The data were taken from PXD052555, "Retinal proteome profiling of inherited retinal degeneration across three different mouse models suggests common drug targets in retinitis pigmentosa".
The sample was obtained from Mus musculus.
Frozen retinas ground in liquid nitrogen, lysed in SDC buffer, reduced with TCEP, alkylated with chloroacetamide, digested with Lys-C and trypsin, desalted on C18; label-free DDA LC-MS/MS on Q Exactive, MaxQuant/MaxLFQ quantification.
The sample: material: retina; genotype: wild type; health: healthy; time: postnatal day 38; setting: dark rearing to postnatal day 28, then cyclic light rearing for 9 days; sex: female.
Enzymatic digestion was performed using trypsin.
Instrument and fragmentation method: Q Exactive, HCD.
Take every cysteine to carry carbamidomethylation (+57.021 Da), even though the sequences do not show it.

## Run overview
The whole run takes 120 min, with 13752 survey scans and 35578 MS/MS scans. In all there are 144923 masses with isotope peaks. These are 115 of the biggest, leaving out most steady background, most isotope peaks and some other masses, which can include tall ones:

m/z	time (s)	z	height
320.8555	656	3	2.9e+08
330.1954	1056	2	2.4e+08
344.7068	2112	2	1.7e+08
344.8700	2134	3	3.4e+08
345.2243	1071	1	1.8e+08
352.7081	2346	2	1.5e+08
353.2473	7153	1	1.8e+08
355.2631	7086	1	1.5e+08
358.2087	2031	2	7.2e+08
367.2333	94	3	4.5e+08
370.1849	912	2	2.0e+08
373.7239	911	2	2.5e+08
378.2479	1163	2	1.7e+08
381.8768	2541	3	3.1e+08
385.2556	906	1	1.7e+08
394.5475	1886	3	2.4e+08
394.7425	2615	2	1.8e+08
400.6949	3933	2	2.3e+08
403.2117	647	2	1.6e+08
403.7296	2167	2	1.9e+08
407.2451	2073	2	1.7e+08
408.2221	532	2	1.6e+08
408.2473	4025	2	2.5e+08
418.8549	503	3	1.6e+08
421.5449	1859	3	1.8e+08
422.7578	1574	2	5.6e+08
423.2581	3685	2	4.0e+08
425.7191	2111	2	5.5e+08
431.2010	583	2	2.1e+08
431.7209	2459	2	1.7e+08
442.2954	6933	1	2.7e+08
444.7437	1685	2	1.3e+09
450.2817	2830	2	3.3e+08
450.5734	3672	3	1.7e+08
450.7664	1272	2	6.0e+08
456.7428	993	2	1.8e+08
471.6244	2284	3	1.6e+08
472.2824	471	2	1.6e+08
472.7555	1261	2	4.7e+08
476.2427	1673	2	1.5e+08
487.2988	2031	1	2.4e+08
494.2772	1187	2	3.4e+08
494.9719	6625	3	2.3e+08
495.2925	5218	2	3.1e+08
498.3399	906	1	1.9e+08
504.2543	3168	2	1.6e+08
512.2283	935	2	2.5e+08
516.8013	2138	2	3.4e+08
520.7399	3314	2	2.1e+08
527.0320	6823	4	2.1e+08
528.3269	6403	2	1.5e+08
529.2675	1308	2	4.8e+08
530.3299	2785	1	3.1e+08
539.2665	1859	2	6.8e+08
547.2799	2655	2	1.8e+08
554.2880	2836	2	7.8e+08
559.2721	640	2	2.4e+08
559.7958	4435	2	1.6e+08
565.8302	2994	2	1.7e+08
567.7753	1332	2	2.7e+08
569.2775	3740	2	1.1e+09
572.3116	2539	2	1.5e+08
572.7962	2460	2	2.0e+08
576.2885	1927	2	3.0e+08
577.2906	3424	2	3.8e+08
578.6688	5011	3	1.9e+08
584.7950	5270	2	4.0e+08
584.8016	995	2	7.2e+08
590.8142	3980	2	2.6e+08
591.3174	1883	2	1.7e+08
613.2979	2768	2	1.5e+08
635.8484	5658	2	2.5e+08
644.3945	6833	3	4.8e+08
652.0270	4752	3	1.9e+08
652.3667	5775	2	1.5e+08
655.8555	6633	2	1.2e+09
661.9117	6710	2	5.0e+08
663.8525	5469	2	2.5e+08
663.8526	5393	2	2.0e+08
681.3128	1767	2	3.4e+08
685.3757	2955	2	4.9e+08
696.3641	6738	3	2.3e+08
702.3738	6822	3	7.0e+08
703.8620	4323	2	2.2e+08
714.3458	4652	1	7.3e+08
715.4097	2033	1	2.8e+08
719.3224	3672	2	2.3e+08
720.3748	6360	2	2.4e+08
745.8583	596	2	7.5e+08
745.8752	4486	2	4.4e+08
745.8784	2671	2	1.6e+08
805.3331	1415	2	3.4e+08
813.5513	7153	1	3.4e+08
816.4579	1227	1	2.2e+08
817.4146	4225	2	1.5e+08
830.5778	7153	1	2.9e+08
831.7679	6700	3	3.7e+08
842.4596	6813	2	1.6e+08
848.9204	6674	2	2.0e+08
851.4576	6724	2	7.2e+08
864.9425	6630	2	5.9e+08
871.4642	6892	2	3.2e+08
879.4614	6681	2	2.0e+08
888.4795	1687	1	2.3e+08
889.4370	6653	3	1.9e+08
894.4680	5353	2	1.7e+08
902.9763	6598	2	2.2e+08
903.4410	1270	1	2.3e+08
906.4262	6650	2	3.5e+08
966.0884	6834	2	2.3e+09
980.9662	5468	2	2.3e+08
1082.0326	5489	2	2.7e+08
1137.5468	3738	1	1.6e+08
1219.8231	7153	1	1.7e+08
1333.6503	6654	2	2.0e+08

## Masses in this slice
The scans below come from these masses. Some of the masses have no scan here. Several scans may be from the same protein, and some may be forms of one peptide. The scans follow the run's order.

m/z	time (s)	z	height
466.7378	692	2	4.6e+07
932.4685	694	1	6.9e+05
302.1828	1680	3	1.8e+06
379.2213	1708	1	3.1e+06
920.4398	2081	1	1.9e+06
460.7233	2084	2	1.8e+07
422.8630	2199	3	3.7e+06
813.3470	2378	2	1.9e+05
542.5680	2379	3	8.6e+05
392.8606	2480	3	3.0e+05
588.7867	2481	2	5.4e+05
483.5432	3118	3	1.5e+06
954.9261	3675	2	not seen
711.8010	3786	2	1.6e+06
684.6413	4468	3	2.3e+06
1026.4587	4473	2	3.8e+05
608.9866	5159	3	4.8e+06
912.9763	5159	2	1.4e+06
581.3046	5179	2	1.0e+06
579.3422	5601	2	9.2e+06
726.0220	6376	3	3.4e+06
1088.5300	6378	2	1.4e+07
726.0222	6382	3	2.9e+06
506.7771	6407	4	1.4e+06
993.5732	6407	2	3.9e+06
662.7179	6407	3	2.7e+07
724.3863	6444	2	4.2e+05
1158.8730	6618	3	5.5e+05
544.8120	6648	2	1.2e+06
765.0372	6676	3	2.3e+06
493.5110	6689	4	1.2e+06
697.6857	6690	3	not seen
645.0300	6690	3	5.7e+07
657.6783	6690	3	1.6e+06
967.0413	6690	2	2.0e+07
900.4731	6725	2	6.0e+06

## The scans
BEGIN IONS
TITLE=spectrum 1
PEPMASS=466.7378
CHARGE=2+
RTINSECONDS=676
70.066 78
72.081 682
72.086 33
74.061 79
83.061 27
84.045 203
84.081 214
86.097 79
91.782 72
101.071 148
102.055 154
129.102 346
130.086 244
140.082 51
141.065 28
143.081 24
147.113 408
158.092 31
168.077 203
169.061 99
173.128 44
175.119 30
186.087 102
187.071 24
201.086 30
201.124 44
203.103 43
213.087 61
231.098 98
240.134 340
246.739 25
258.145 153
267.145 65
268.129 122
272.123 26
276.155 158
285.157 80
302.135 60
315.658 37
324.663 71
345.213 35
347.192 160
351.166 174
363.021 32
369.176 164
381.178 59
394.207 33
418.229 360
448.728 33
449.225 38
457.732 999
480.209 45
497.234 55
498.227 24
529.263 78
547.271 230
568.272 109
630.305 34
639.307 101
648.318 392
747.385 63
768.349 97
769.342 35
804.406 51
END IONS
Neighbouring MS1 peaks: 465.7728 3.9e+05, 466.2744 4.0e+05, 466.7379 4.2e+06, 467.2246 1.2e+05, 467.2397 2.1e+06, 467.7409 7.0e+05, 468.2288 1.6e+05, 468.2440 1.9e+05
Candidate: QGVTEAAEK
Certainty: secure, 99%
Labelled peaks: [(457.732, "p-H2O++"), (72.081, "immonium V"), (147.113, "y1"), (648.318, "y6"), (418.229, "y4"), (129.102, "y1-H2O"), (130.086, "y1-NH3"), (547.271, "y5"), (84.081, "immonium K-NH3"), (84.045, "immonium E-H2O"), (168.077, "b2-H2O"), (369.176, "b4-NH3"), (347.192, "y3"), (276.155, "y2"), (102.055, "immonium E"), (258.145, "y2-H2O"), (101.071, "a1"), (268.129, "b3-NH3"), (568.272, "b6-H2O"), (186.087, "b2"), (639.307, "b7-H2O"), (169.061, "b2-NH3"), (231.098, "internal TE"), (768.349, "b8-H2O"), (285.157, "b3"), (74.061, "immonium T"), (529.263, "y5-H2O"), (324.663, "y6++"), (267.145, "b3-H2O"), (747.385, "y7"), (213.087, "internal TE-H2O"), (302.135, "internal TEA"), (497.234, "b5-H2O"), (804.406, "y8"), (201.124, "internal VT"), (173.128, "internal VT-CO"), (203.103, "internal TE-CO"), (315.658, "y6-H2O++"), (769.342, "b8-NH3"), (630.305, "y6-H2O"), (158.092, "a2"), (201.086, "internal EA"), (272.123, "internal EAA"), (143.081, "internal AA")]

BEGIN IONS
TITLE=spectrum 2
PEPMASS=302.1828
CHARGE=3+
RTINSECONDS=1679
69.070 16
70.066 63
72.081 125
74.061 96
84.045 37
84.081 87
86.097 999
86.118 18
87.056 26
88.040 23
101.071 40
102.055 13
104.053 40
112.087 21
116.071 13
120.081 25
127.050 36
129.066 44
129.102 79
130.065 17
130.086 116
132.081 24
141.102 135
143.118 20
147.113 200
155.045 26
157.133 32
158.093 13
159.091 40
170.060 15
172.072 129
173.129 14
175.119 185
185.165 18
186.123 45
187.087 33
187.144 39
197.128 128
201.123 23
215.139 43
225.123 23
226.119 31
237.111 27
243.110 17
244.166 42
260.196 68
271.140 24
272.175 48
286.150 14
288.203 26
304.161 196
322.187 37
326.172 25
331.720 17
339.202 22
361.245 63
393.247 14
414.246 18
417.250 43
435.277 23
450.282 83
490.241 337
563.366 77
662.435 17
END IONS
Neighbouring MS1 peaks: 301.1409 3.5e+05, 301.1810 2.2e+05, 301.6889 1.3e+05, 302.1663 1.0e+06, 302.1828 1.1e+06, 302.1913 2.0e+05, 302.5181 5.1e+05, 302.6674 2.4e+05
Candidate: AGNVIFRK
Certainty: secure, 99%
Labelled peaks: [(86.097, "immonium L/I"), (147.113, "y1"), (172.072, "internal GN"), (72.081, "immonium V"), (130.086, "y1-NH3"), (74.061, "y1++"), (84.081, "immonium K-NH3"), (450.282, "y3"), (129.102, "y1-H2O"), (563.366, "y4"), (129.066, "b2"), (417.250, "y7++"), (101.071, "a2"), (87.056, "immonium N"), (120.081, "immonium F"), (271.140, "internal GNV"), (112.087, "immonium R-NH3"), (243.110, "b3"), (662.435, "y5"), (331.720, "y5++")]

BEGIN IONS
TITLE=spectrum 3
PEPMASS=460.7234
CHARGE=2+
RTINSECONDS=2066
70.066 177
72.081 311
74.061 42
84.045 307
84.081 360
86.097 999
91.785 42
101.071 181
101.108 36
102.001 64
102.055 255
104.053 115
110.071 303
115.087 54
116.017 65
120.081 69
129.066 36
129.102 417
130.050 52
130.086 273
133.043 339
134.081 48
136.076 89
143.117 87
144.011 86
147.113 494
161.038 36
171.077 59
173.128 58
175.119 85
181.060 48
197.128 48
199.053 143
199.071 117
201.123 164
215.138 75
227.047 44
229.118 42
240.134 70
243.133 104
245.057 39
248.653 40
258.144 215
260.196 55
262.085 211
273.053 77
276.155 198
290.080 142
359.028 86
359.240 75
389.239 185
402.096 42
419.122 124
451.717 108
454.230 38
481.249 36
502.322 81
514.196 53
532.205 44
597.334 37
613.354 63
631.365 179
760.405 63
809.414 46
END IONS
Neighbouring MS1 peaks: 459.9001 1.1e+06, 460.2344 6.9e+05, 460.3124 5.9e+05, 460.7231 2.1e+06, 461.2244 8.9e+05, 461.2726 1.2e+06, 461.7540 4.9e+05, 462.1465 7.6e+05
Candidate: CEELLEK
Certainty: secure, 98%
Labelled peaks: [(86.097, "immonium L/I"), (147.113, "y1"), (129.102, "y1-H2O"), (84.081, "immonium K-NH3"), (133.043, "a1"), (84.045, "immonium E-H2O"), (130.086, "y1-NH3"), (102.055, "immonium E"), (258.144, "y2-H2O"), (262.085, "a2"), (276.155, "y2"), (389.239, "y3"), (631.365, "y5"), (290.080, "b2"), (419.122, "b3"), (451.717, "p-H2O++"), (243.133, "internal EL"), (502.322, "y4"), (215.138, "internal EL-CO"), (613.354, "y5-H2O"), (760.405, "y6"), (514.196, "b4-H2O"), (532.205, "b4"), (101.108, "immonium K")]

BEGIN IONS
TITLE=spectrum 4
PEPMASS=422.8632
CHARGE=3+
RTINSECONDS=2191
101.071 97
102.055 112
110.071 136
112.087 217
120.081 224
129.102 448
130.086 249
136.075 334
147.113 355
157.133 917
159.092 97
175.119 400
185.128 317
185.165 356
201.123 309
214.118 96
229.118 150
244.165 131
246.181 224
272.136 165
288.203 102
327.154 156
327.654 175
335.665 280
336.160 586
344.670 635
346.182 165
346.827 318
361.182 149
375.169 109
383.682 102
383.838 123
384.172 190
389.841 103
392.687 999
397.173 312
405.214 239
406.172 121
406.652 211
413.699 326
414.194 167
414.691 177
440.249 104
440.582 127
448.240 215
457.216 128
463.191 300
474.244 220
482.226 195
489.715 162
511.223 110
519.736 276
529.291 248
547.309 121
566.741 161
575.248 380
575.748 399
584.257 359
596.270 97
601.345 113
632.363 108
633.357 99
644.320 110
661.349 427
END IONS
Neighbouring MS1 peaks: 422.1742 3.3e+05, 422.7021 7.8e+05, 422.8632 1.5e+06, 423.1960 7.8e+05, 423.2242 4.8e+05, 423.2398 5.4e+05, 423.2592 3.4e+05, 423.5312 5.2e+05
Candidate: VEIIANDQGNR, carrying a calcium ion in place of two protons (+37.947 Da) at an undetermined site
Certainty: probable, 90%
Labelled peaks: [(175.119, "y1"), (575.748, "y10-NH3++"), (575.248, "y10-H2O++"), (584.257, "y10++"), (346.827, "y9+++"), (201.123, "a2"), (463.191, "y8++"), (519.736, "y9++"), (474.244, "y4"), (112.087, "immonium R-NH3"), (406.652, "y7++"), (272.136, "y2-NH3"), (346.182, "y3"), (229.118, "b2"), (457.216, "y4-NH3"), (102.055, "immonium E"), (511.223, "y9-NH3++"), (389.841, "y10+++"), (101.071, "immonium Q")]

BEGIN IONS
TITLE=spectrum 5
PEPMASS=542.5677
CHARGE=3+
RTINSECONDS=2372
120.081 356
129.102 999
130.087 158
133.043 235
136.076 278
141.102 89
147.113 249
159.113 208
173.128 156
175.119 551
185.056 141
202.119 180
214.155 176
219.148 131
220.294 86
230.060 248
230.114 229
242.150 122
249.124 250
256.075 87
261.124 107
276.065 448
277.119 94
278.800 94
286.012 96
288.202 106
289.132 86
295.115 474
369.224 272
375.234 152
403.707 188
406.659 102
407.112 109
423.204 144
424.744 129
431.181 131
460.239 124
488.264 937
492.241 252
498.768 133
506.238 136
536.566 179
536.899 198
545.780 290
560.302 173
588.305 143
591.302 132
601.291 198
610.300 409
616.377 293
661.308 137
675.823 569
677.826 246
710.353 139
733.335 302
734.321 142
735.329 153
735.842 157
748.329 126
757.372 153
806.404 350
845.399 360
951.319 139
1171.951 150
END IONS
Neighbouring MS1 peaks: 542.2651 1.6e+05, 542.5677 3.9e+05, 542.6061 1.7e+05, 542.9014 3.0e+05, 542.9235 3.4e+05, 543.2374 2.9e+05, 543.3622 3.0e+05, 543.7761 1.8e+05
Candidate: CDMEDERVVSTER
Certainty: secure, 99%
Labelled peaks: [(488.264, "y8++"), (675.823, "y11++"), (175.119, "y1"), (276.065, "b2"), (610.300, "y10++"), (733.335, "y12++"), (545.780, "y9++"), (492.241, "y4"), (133.043, "a1"), (536.899, "p-NH3+++"), (601.291, "y10-H2O++"), (536.566, "p-H2O+++"), (591.302, "y5"), (407.112, "b3")]

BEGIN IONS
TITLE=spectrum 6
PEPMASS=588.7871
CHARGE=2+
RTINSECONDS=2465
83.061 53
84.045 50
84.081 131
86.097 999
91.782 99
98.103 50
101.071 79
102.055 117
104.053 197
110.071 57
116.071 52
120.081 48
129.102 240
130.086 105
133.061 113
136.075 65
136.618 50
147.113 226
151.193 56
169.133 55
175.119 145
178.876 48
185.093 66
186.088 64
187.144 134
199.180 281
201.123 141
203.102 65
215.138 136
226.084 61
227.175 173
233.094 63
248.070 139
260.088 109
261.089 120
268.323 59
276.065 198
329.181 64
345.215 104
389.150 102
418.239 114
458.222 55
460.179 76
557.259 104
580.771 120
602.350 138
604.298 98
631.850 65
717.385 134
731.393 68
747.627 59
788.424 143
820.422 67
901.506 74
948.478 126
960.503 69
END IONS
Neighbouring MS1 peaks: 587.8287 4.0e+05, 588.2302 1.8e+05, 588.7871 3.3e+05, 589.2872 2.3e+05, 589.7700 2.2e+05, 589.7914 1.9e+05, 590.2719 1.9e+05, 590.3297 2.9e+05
Candidate: N[Deamidated]CLALADDRK
Certainty: secure, 99%
Labelled peaks: [(86.097, "immonium L/I"), (129.102, "y1-H2O"), (147.113, "y1"), (276.065, "b2"), (788.424, "y7"), (248.070, "a2"), (717.385, "y6"), (84.081, "immonium K-NH3"), (418.239, "y3"), (130.086, "y1-NH3"), (389.150, "b3"), (604.298, "y5"), (460.179, "b4"), (901.506, "y8")]

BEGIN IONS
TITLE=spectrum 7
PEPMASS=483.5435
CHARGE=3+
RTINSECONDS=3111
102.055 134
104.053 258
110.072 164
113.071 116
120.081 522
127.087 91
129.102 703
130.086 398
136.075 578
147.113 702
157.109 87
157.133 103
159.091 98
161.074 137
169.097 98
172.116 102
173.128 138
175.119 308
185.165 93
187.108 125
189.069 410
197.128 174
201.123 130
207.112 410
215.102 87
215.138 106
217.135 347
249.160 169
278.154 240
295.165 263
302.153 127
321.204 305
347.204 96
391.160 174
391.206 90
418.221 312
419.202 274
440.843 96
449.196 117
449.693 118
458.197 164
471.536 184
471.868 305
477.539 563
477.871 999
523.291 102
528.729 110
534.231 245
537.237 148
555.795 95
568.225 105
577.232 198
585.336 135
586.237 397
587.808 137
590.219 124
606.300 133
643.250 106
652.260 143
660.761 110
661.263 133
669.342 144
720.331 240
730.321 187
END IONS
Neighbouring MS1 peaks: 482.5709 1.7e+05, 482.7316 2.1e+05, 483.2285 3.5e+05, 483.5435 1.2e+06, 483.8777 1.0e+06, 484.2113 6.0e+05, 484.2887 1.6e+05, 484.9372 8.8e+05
Candidate: not identified

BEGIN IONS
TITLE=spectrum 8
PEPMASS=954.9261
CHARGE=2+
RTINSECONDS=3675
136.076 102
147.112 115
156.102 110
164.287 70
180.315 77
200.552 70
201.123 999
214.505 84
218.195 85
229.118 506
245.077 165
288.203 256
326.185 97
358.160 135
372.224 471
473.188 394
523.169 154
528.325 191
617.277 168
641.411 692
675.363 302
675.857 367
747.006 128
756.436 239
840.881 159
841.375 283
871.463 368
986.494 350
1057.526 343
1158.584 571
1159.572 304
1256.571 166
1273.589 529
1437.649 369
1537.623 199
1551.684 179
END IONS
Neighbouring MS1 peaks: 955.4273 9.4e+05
Candidate: DIEDYDTADDDLRPQK
Certainty: secure, 99%
Labelled peaks: [(201.123, "a2"), (641.411, "y5"), (1158.584, "y10"), (1273.589, "y11"), (229.118, "b2"), (372.224, "y3"), (473.188, "b4"), (871.463, "y7"), (986.494, "y8"), (1057.526, "y9"), (756.436, "y6"), (1537.623, "b13"), (528.325, "y4"), (1551.684, "y13"), (1256.571, "y11-NH3"), (245.077, "internal ED"), (523.169, "internal EDYD"), (358.160, "b3"), (147.112, "y1"), (136.076, "immonium Y")]

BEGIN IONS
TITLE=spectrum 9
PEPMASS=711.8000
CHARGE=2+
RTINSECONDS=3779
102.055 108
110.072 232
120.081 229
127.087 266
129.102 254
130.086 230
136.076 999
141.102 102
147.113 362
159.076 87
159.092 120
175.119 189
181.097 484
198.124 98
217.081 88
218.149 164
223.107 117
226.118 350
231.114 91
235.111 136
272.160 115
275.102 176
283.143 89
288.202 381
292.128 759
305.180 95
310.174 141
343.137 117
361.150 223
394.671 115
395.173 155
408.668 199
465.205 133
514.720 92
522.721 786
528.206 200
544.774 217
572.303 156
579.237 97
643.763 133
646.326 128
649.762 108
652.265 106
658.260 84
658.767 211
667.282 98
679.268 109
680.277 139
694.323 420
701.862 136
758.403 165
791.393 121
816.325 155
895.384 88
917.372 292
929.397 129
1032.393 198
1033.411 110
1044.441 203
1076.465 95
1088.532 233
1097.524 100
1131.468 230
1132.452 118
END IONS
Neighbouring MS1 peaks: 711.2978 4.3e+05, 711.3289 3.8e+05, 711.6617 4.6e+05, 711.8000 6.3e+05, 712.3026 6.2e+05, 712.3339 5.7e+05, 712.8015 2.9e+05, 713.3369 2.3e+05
Candidate: YQVDPDACFSAK with a sodium ion in place of a proton (+21.982 Da) (unlocalised)
Certainty: probable, 90%
Labelled peaks: [(136.076, "immonium Y"), (292.128, "b2"), (147.113, "y1"), (129.102, "y1-H2O"), (130.086, "y1-NH3"), (1131.468, "y10"), (120.081, "immonium F"), (528.206, "b4"), (1032.393, "y9"), (275.102, "b2-NH3"), (218.149, "y2"), (305.180, "y3"), (895.384, "y8")]

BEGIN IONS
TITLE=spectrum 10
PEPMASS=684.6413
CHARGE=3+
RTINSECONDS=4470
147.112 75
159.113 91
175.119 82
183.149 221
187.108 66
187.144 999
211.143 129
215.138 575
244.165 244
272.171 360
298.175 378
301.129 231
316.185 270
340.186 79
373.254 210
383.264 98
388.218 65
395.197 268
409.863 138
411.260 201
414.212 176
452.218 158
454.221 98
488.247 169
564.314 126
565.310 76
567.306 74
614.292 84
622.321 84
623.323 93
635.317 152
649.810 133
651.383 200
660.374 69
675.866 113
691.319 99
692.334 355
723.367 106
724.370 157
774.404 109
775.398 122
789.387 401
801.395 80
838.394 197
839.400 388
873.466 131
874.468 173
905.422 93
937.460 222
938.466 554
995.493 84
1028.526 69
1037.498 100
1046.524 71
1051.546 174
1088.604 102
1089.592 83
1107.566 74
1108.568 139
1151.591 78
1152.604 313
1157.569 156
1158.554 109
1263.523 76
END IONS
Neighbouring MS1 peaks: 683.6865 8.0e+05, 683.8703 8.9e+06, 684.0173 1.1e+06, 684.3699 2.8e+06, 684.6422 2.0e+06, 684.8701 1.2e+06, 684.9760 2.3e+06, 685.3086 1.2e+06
Candidate: YHIYNVDEDNPGFSEPR
Certainty: secure, 99%
Labelled peaks: [(789.387, "y7"), (272.171, "y2"), (692.334, "y6"), (395.197, "y7++"), (301.129, "b2"), (414.212, "b3"), (488.247, "y4"), (452.218, "y8++"), (635.317, "y5"), (691.319, "b5"), (175.119, "y1"), (1263.523, "b10")]
Further peaks fit a co-eluting peptide: TLTIVDTGIGM[Oxidation]TK (2+, m/z 683.37): y1 147.112, b2 215.138, b3 316.185, y6 622.321, y7 723.367, y8 838.394, y9 937.460, y11 1151.591

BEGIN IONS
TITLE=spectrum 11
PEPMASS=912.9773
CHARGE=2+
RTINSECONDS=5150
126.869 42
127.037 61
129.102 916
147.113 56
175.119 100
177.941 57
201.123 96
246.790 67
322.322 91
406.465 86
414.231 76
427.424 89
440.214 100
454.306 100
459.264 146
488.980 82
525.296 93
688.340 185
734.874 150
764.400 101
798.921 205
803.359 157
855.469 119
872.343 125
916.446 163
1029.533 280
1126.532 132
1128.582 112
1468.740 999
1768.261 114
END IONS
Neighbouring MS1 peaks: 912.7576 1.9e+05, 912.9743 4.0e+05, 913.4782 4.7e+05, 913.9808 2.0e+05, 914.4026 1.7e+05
Candidate: DLKPENVLLDNDGNIR
Certainty: secure, 99%
Labelled peaks: [(1468.740, "y13"), (1029.533, "y9"), (798.921, "y14++"), (688.340, "y6"), (916.446, "y8"), (803.359, "y7"), (734.874, "y13++"), (459.264, "y4"), (855.469, "y15++"), (440.214, "internal PENV"), (175.119, "y1"), (201.123, "a2")]

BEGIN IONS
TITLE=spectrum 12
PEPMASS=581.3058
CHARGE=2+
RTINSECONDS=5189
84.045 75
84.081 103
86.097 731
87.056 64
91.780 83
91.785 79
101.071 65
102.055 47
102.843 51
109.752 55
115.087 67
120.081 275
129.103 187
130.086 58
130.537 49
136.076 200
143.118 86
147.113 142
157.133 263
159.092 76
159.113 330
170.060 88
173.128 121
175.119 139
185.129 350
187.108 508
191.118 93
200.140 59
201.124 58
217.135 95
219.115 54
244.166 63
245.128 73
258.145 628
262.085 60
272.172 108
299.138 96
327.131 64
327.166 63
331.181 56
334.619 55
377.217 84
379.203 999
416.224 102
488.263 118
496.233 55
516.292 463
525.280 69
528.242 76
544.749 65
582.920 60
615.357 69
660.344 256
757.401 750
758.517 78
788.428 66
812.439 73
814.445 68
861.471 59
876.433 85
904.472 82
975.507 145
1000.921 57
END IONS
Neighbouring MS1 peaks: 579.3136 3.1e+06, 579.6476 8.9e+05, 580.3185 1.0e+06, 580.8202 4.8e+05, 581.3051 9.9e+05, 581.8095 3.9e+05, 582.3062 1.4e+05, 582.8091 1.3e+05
Candidate: SVAFPPFPSGR
Certainty: secure, 99%
Labelled peaks: [(379.203, "y7++"), (757.401, "y7"), (258.145, "b3"), (187.108, "b2"), (159.113, "a2"), (120.081, "immonium F"), (660.344, "y6"), (975.507, "y9"), (175.119, "y1"), (488.263, "y9++"), (416.224, "y4"), (217.135, "internal FP-CO"), (191.118, "internal AF-CO"), (904.472, "y8"), (245.128, "internal FP"), (219.115, "internal AF")]

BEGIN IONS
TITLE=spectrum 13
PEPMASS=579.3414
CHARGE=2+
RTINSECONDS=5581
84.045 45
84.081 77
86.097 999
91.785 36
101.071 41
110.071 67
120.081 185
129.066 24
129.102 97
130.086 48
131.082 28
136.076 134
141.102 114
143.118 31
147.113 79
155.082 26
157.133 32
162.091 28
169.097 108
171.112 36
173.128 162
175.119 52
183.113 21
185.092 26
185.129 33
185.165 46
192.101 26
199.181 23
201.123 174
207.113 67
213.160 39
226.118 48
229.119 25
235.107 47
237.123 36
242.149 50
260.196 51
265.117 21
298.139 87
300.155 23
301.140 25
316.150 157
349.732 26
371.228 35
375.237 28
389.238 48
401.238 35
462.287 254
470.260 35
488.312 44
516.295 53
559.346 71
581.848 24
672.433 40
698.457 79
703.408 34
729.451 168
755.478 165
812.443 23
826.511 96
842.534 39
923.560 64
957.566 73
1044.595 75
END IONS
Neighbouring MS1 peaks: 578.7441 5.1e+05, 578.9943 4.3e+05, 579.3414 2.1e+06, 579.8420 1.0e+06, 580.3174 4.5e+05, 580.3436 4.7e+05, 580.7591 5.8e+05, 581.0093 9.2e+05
Candidate: ISDLGLAVELK
Certainty: secure, 99%
Labelled peaks: [(86.097, "immonium L/I"), (201.123, "b2"), (729.451, "y7"), (173.128, "a2"), (316.150, "b3"), (129.102, "y1-H2O"), (298.139, "b3-H2O"), (147.113, "y1"), (84.081, "immonium K-NH3"), (1044.595, "y10"), (957.566, "y9"), (559.346, "y5"), (260.196, "y2"), (242.149, "internal GLA"), (389.238, "y3"), (130.086, "y1-NH3"), (84.045, "immonium E-H2O"), (488.312, "y4"), (672.433, "y6"), (842.534, "y8"), (171.112, "internal LG"), (371.228, "y3-H2O"), (185.129, "internal LA"), (157.133, "internal LA-CO"), (143.118, "internal LG-CO"), (229.119, "internal DL"), (300.155, "internal AVE"), (183.113, "b2-H2O")]
Further peaks fit a co-eluting peptide: FSPAGPILSIR (2+, m/z 579.34): y1 175.119, b2 235.107, y3 375.237, y6 698.457, y7 755.478, y8 826.511, y9 923.560

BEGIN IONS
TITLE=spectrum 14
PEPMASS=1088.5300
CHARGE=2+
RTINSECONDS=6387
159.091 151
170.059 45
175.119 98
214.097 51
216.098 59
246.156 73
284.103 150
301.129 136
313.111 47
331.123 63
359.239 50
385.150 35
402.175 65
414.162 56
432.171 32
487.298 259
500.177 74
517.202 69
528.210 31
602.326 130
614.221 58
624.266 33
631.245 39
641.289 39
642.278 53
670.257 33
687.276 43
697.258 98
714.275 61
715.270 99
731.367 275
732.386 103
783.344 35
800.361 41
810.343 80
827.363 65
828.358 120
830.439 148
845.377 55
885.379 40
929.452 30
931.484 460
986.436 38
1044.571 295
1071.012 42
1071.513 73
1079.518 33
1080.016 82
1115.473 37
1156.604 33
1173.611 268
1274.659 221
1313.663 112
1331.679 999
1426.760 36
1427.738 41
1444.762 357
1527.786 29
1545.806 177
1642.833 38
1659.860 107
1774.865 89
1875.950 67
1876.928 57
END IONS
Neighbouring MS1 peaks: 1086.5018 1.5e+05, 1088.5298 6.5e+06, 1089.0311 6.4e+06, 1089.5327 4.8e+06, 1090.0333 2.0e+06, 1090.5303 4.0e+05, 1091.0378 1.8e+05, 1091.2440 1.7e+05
Candidate: WNTDNTLGTEITVEDQLAR
Certainty: secure, 99%
Labelled peaks: [(1331.679, "y12"), (931.484, "y8"), (1444.762, "y13"), (1044.571, "y9"), (731.367, "y6"), (1173.611, "y10"), (487.298, "y4"), (1274.659, "y11"), (1545.806, "y14"), (159.091, "immonium W"), (284.103, "b2-NH3"), (830.439, "y7"), (301.129, "b2"), (602.326, "y5"), (828.358, "b7-NH3"), (1313.663, "y12-H2O"), (1659.860, "y15"), (715.270, "b6-NH3"), (175.119, "y1"), (1774.865, "y16"), (1080.016, "p-NH3++"), (500.177, "b4-NH3"), (246.156, "y2"), (517.202, "b4"), (402.175, "b3"), (827.363, "b7-H2O"), (331.123, "internal NTD"), (714.275, "b6-H2O"), (216.098, "internal NT"), (614.221, "b5-NH3"), (845.377, "b7"), (359.239, "y3"), (313.111, "internal NTD-H2O"), (1427.738, "y13-NH3"), (885.379, "b8-NH3"), (631.245, "b5"), (1642.833, "y15-NH3"), (1115.473, "b10-NH3"), (1426.760, "y13-H2O"), (385.150, "b3-NH3"), (1079.518, "p-H2O++"), (432.171, "internal TDNT"), (929.452, "y17-H2O++"), (1527.786, "y14-H2O")]

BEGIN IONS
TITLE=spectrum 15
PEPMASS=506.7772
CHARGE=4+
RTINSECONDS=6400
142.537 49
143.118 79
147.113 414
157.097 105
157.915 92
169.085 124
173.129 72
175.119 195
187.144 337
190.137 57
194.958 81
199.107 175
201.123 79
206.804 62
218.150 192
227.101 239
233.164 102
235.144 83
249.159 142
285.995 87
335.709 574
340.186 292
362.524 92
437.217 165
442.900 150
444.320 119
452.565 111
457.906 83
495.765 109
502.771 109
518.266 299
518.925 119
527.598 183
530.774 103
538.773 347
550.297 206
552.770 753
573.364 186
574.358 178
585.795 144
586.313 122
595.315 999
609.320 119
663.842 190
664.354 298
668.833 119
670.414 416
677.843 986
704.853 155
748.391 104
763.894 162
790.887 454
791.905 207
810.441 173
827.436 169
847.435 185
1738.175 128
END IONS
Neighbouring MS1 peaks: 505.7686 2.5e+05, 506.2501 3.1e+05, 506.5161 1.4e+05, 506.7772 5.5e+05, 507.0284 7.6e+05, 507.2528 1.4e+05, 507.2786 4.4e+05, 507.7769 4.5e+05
Candidate: no confident match

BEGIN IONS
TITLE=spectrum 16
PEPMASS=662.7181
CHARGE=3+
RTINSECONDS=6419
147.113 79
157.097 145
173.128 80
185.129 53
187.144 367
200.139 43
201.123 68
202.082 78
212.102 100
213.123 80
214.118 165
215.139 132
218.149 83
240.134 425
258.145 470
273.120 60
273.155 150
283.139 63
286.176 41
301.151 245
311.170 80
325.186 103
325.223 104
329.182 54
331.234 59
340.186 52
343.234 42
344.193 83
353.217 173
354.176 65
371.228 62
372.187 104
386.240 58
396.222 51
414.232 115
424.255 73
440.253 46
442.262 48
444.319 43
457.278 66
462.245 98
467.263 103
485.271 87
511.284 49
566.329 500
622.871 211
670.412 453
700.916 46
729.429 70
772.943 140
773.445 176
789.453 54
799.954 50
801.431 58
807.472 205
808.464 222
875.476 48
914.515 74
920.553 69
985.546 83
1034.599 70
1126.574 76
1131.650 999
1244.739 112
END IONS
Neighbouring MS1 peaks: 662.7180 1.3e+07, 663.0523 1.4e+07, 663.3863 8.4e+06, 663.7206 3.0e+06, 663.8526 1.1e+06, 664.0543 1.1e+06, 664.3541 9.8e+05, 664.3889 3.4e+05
Candidate: GVTIASGGVLPNIHPELLAK
Certainty: secure, 99%
Labelled peaks: [(1131.650, "y10"), (566.329, "y10++"), (258.145, "b3"), (670.412, "y6"), (240.134, "b3-H2O"), (187.144, "internal TI-CO"), (301.151, "internal SGGV"), (808.464, "y16++"), (622.871, "y11++"), (807.472, "y7"), (773.445, "y15++ isotope"), (353.217, "b4-H2O"), (214.118, "internal GGV"), (157.097, "b2"), (772.943, "y15++"), (215.139, "internal TI"), (1244.739, "y11"), (325.186, "internal LPN"), (212.102, "internal PN"), (462.245, "internal PNIH"), (218.149, "y2"), (147.113, "y1"), (202.082, "internal SGG"), (424.255, "b5-H2O"), (729.429, "y14++"), (1034.599, "y9"), (920.553, "y8"), (201.123, "y2-NH3"), (371.228, "b4"), (273.120, "internal ASGG"), (331.234, "y3"), (329.182, "internal IASG"), (185.129, "internal IA"), (340.186, "internal PEL"), (799.954, "y16-NH3++"), (511.284, "b6-H2O"), (442.262, "b5"), (700.916, "y13++"), (200.139, "y2-H2O"), (444.319, "y4"), (343.234, "a4"), (286.176, "internal TIA")]

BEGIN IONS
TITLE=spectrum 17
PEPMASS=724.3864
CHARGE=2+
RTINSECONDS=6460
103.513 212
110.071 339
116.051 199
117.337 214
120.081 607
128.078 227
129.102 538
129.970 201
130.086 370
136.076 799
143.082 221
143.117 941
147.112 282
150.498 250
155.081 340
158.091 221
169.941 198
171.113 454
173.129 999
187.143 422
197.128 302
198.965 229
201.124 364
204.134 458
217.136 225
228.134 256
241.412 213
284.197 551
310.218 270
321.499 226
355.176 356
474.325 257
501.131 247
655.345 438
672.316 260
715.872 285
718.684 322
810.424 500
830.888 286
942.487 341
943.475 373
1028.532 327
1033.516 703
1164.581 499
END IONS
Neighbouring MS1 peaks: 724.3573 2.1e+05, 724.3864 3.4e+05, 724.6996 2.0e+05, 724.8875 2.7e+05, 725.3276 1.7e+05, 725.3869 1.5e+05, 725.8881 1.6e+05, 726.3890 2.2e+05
Candidate: GLLMDCNAVLTLK
Certainty: probable, 90%
Labelled peaks: [(143.117, "a2"), (1033.516, "y9"), (284.197, "b3"), (129.102, "y1-H2O"), (1164.581, "y10"), (171.113, "b2"), (130.086, "y1-NH3"), (715.872, "p-NH3++"), (147.112, "y1"), (474.325, "y4")]

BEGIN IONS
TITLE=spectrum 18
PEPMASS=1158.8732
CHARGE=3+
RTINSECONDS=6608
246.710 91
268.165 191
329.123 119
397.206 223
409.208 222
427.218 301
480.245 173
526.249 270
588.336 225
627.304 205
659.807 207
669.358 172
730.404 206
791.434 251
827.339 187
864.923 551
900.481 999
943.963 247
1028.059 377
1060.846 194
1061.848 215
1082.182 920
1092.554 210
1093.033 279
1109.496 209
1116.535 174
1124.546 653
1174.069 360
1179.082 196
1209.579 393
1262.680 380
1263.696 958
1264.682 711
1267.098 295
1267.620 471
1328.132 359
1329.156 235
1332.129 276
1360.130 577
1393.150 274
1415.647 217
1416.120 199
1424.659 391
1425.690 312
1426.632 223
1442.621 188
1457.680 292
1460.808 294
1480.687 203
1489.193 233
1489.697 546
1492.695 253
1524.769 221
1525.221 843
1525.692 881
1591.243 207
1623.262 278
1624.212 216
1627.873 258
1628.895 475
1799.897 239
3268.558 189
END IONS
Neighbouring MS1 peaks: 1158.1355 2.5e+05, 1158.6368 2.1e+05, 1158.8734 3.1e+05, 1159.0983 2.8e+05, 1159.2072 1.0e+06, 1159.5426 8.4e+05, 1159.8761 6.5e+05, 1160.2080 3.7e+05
Candidate: TEPVAEEGEDAVTM[Oxidation]LSAPEALTEEEQEELRR
Certainty: probable, 90%
Labelled peaks: [(1082.182, "y29+++"), (1124.546, "y19++"), (1360.130, "y24++"), (864.923, "y14++"), (1489.697, "y26++ isotope"), (1209.579, "y21++"), (1424.659, "y25++"), (1174.069, "y20++"), (1328.132, "y24-CH4SO++"), (427.218, "b4"), (1267.098, "y22++"), (526.249, "internal PVAEE"), (943.963, "y16++"), (1799.897, "y15"), (1489.193, "y26++"), (397.206, "internal EPVA"), (409.208, "b4-H2O"), (1415.647, "y25-H2O++"), (659.807, "y10++"), (627.304, "b6"), (1480.687, "y26-NH3++"), (1416.120, "y25-NH3++"), (268.165, "internal PVA"), (480.245, "y7++")]

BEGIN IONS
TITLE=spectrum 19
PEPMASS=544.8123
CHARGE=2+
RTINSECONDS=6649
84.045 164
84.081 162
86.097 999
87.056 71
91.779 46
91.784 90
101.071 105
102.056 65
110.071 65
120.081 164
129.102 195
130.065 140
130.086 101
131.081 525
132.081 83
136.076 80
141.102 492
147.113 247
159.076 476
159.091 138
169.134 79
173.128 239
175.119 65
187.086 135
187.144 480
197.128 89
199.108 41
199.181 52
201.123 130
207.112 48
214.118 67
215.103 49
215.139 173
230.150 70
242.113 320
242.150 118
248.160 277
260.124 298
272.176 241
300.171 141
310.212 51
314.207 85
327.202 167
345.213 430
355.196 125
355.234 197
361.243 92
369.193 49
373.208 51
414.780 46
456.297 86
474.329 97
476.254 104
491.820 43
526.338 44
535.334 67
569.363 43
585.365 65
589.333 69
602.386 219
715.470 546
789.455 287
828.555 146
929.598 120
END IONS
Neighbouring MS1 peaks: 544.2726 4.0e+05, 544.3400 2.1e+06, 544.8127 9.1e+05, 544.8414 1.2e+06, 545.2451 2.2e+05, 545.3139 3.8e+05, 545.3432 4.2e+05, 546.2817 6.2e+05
Candidate: LWSLLMPTK
Certainty: secure, 99%
Labelled peaks: [(86.097, "immonium L/I"), (345.213, "y3"), (789.455, "y7"), (248.160, "y2"), (147.113, "y1"), (272.176, "a2"), (129.102, "y1-H2O"), (327.202, "y3-H2O"), (84.081, "immonium K-NH3"), (300.171, "b2"), (159.091, "immonium W"), (476.254, "y4"), (130.086, "y1-NH3"), (314.207, "internal SLL"), (230.150, "y2-H2O"), (589.333, "y5"), (369.193, "b3-H2O")]

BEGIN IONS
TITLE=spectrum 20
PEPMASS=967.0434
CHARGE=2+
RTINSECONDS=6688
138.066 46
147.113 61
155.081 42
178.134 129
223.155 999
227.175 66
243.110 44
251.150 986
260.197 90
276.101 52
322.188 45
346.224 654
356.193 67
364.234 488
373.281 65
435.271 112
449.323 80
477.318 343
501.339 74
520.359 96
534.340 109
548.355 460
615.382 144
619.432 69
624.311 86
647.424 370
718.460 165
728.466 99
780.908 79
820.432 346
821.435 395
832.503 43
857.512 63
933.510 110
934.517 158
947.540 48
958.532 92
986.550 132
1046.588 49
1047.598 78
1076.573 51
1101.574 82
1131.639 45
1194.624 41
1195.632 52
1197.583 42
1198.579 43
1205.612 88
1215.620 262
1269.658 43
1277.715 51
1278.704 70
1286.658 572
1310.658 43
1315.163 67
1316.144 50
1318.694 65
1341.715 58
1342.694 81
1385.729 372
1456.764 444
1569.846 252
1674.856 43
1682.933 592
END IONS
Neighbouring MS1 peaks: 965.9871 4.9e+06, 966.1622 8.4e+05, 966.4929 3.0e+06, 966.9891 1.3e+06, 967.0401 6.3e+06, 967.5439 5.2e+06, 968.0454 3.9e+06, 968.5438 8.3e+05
Candidate: HILLAVANDEELNQLLK
Certainty: secure, 99%
Labelled peaks: [(223.155, "a2"), (251.150, "b2"), (346.224, "b3-H2O"), (1682.933, "y15"), (1286.658, "y11"), (364.234, "b3"), (548.355, "b5"), (1456.764, "y13"), (1385.729, "y12"), (647.424, "b6"), (477.318, "b4"), (1215.620, "y10"), (1569.846, "y14"), (718.460, "b7"), (615.382, "y5"), (986.550, "y8"), (728.466, "y6"), (520.359, "a5"), (958.532, "p-NH3++"), (260.197, "y2"), (1205.612, "b11"), (1101.574, "y9"), (449.323, "a4"), (780.908, "b14++"), (501.339, "y4"), (619.432, "a6"), (356.193, "internal LNQ"), (227.175, "internal IL"), (373.281, "y3"), (1318.694, "b12"), (857.512, "y7"), (147.113, "y1"), (1076.573, "b10"), (243.110, "internal NQ"), (832.503, "b8")]

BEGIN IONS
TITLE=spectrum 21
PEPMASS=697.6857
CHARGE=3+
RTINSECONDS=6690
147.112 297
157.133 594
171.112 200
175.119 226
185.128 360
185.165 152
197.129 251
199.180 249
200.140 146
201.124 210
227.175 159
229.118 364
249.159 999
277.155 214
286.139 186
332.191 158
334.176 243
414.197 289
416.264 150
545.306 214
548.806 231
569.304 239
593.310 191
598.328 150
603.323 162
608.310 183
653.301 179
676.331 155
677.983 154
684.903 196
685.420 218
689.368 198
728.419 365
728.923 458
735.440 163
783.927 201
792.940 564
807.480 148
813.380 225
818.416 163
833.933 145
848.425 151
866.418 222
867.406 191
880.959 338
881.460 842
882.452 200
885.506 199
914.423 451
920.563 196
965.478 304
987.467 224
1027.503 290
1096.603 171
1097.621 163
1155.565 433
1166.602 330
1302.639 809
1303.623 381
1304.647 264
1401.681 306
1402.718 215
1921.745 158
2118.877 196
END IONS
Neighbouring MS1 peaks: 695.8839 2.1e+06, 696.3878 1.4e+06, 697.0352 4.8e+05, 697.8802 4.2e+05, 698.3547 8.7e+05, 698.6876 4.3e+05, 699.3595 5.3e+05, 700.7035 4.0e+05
Candidate: LYGADGLVFGALTEDGHIDK
Certainty: secure, 99%
Labelled peaks: [(249.159, "a2"), (1302.639, "y12"), (914.423, "y8"), (1155.565, "y11"), (147.112, "y1"), (1027.503, "y9"), (334.176, "b3"), (569.304, "y5"), (813.380, "y7"), (277.155, "b2"), (286.139, "internal DGL")]

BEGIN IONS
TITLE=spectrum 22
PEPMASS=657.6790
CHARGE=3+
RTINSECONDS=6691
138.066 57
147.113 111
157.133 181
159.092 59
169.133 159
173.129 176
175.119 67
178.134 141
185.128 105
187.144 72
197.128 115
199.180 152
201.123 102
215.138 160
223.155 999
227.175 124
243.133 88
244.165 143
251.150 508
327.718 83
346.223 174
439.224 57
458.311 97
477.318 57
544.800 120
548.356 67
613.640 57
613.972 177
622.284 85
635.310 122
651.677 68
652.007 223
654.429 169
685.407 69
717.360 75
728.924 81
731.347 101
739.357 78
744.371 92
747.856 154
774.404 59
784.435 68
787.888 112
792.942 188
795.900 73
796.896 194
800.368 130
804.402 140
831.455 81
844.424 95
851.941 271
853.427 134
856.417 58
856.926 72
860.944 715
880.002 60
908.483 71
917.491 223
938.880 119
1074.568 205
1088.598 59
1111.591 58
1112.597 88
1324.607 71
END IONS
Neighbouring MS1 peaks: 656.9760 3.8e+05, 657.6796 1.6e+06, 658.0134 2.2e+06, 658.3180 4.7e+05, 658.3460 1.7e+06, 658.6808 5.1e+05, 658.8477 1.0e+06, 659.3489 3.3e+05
Compared with scan 20, this peptide measures about 37.94 Da heavier. Shared peaks include that scan's b2, b4, b5 and y1. Moved by the same mass: scan 20's y11 to 1324.607.
Candidate: HILLAVANDEELNQLLK plus a calcium ion in place of two protons (+37.947 Da), site not determined
Certainty: probable, 90%
Labelled peaks: [(223.155, "a2"), (860.944, "y15++"), (251.150, "b2"), (851.941, "y15-H2O++"), (652.007, "p-NH3+++"), (917.491, "y16++"), (157.133, "internal LA-CO"), (346.223, "b3-H2O"), (215.138, "internal EL-CO"), (747.856, "y13++"), (199.180, "internal IL-CO"), (804.402, "y14++"), (227.175, "internal IL"), (147.113, "y1"), (185.128, "internal LA"), (243.133, "internal EL"), (622.284, "b11++"), (187.144, "y3++"), (856.926, "b15++ isotope"), (908.483, "y16-H2O++"), (1324.607, "y11"), (651.677, "p-H2O+++"), (548.356, "b5"), (856.417, "b15++"), (477.318, "b4")]

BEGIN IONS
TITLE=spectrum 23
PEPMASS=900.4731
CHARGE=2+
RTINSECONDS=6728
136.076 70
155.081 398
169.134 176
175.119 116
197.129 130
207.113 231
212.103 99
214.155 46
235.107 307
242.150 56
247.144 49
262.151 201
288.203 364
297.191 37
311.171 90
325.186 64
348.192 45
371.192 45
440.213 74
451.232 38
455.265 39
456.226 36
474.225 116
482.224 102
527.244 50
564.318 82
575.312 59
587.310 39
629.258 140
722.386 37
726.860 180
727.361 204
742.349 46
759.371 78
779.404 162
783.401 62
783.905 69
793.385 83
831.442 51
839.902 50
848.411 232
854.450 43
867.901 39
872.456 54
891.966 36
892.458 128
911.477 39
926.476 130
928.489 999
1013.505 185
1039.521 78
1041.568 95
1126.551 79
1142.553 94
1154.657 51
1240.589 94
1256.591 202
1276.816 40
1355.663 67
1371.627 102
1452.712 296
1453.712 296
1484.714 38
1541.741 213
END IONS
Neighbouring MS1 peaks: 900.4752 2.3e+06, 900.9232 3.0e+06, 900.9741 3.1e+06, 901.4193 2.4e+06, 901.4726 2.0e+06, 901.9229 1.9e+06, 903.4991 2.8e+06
Candidate: QLEAGM[Oxidation]LIPPFIPDSR
Certainty: secure, 99%
Labelled peaks: [(928.489, "y8"), (262.151, "y2"), (629.258, "b6-NH3"), (474.225, "y4"), (175.119, "y1"), (482.224, "b5-NH3"), (1041.568, "y9"), (759.371, "b7"), (242.150, "b2"), (872.456, "b8"), (1154.657, "y10"), (831.442, "y7"), (214.155, "a2"), (742.349, "b7-NH3"), (371.192, "b3"), (854.450, "b8-H2O"), (587.310, "y5"), (455.265, "internal IPPF"), (891.966, "p-NH3++")]
Further peaks fit a co-eluting peptide: AYLPVNESFGFTADLR (2+, m/z 900.45): b2 235.107, y2 288.203, b3 348.192, y5 575.312, y6 722.386, y7 779.404, y8 926.476, y9 1013.505, y10 1142.553, y11 1256.591, y12 1355.663, y13 1452.712

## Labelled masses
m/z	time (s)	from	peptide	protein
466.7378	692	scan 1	QGVTEAAEK	Sncg (or a close relative)
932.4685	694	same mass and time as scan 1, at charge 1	QGVTEAAEK	Sncg (or a close relative)
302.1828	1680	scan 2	AGNVIFRK	Oxct1
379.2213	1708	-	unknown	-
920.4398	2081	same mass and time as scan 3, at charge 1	CEELLEK	Macroh2a1 (or a close relative)
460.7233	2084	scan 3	CEELLEK	Macroh2a1 (or a close relative)
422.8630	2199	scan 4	VEIIANDQGNR plus a calcium ion in place of two protons (+37.947 Da), site not determined	Hspa8 (or a close relative)
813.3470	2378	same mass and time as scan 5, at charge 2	CDMEDERVVSTER	Rab3c
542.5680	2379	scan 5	CDMEDERVVSTER	Rab3c
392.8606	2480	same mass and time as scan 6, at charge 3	N[Deamidated]CLALADDRK	Macroh2a1
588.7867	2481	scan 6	N[Deamidated]CLALADDRK	Macroh2a1
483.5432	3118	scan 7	unknown	-
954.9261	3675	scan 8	DIEDYDTADDDLRPQK	Grk1
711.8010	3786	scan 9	YQVDPDACFSAK plus a sodium ion in place of a proton (+21.982 Da), site not determined	Vdac1
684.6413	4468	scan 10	YHIYNVDEDNPGFSEPR	Grk1
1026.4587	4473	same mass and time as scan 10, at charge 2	YHIYNVDEDNPGFSEPR	Grk1
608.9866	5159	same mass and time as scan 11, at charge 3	DLKPENVLLDNDGNIR	Grk1
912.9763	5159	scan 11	DLKPENVLLDNDGNIR	Grk1
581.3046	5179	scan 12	SVAFPPFPSGR	Macroh2a2
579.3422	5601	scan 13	ISDLGLAVELK	Grk1
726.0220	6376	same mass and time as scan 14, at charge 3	WNTDNTLGTEITVEDQLAR	Vdac1
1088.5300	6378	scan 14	WNTDNTLGTEITVEDQLAR	Vdac1
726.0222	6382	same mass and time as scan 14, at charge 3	WNTDNTLGTEITVEDQLAR	Vdac1
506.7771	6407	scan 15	unknown	-
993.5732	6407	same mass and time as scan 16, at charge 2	GVTIASGGVLPNIHPELLAK	Macroh2a1
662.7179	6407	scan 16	GVTIASGGVLPNIHPELLAK	Macroh2a1
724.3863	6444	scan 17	GLLMDCNAVLTLK	Elmod2
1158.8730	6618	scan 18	TEPVAEEGEDAVTM[Oxidation]LSAPEALTEEEQEELRR	Tpd52
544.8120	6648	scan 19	LWSLLMPTK	Elmod2
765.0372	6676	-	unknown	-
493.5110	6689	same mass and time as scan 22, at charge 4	HILLAVANDEELNQLLK with a calcium ion in place of two protons (+37.947 Da); the site is not settled	Macroh2a1 (or a close relative)
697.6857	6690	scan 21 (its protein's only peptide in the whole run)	LYGADGLVFGALTEDGHIDK	Cutc (rests on one peptide)
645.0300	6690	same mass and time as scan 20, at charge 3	HILLAVANDEELNQLLK	Macroh2a1 (or a close relative)
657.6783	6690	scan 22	HILLAVANDEELNQLLK, carrying a calcium ion in place of two protons (+37.947 Da) at an undetermined site	Macroh2a1 (or a close relative)
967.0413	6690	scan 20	HILLAVANDEELNQLLK	Macroh2a1 (or a close relative)
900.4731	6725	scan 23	QLEAGM[Oxidation]LIPPFIPDSR	Grk1

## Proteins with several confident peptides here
- Scans 3, 6, 16, 20 and 22: 4 peptides of Core histone macro-H2A.1 (Macroh2a1, Q9QZQ8). These scans cover residues 80-116, 283-289 and 293-302 of its 369 residues. 2 of the peptides could also come from a close relative.
- Scans 8, 10, 11, 13 and 23: 5 peptides of Rhodopsin kinase GRK1 (Grk1, Q9WVL4). These scans cover residues 91-106, 277-293, 317-343 and 462-477 of its 564 residues.
- Scans 9 and 14: 2 peptides of Non-selective voltage-gated ion channel VDAC1 (Vdac1, Q60932). These scans cover residues 88-106 and 238-249 of its 296 residues.
- Scans 17 and 19: 2 peptides of ELMO domain-containing protein 2 (Elmod2, Q8BGF6). These scans cover residues 134-142 and 280-292 of its 293 residues.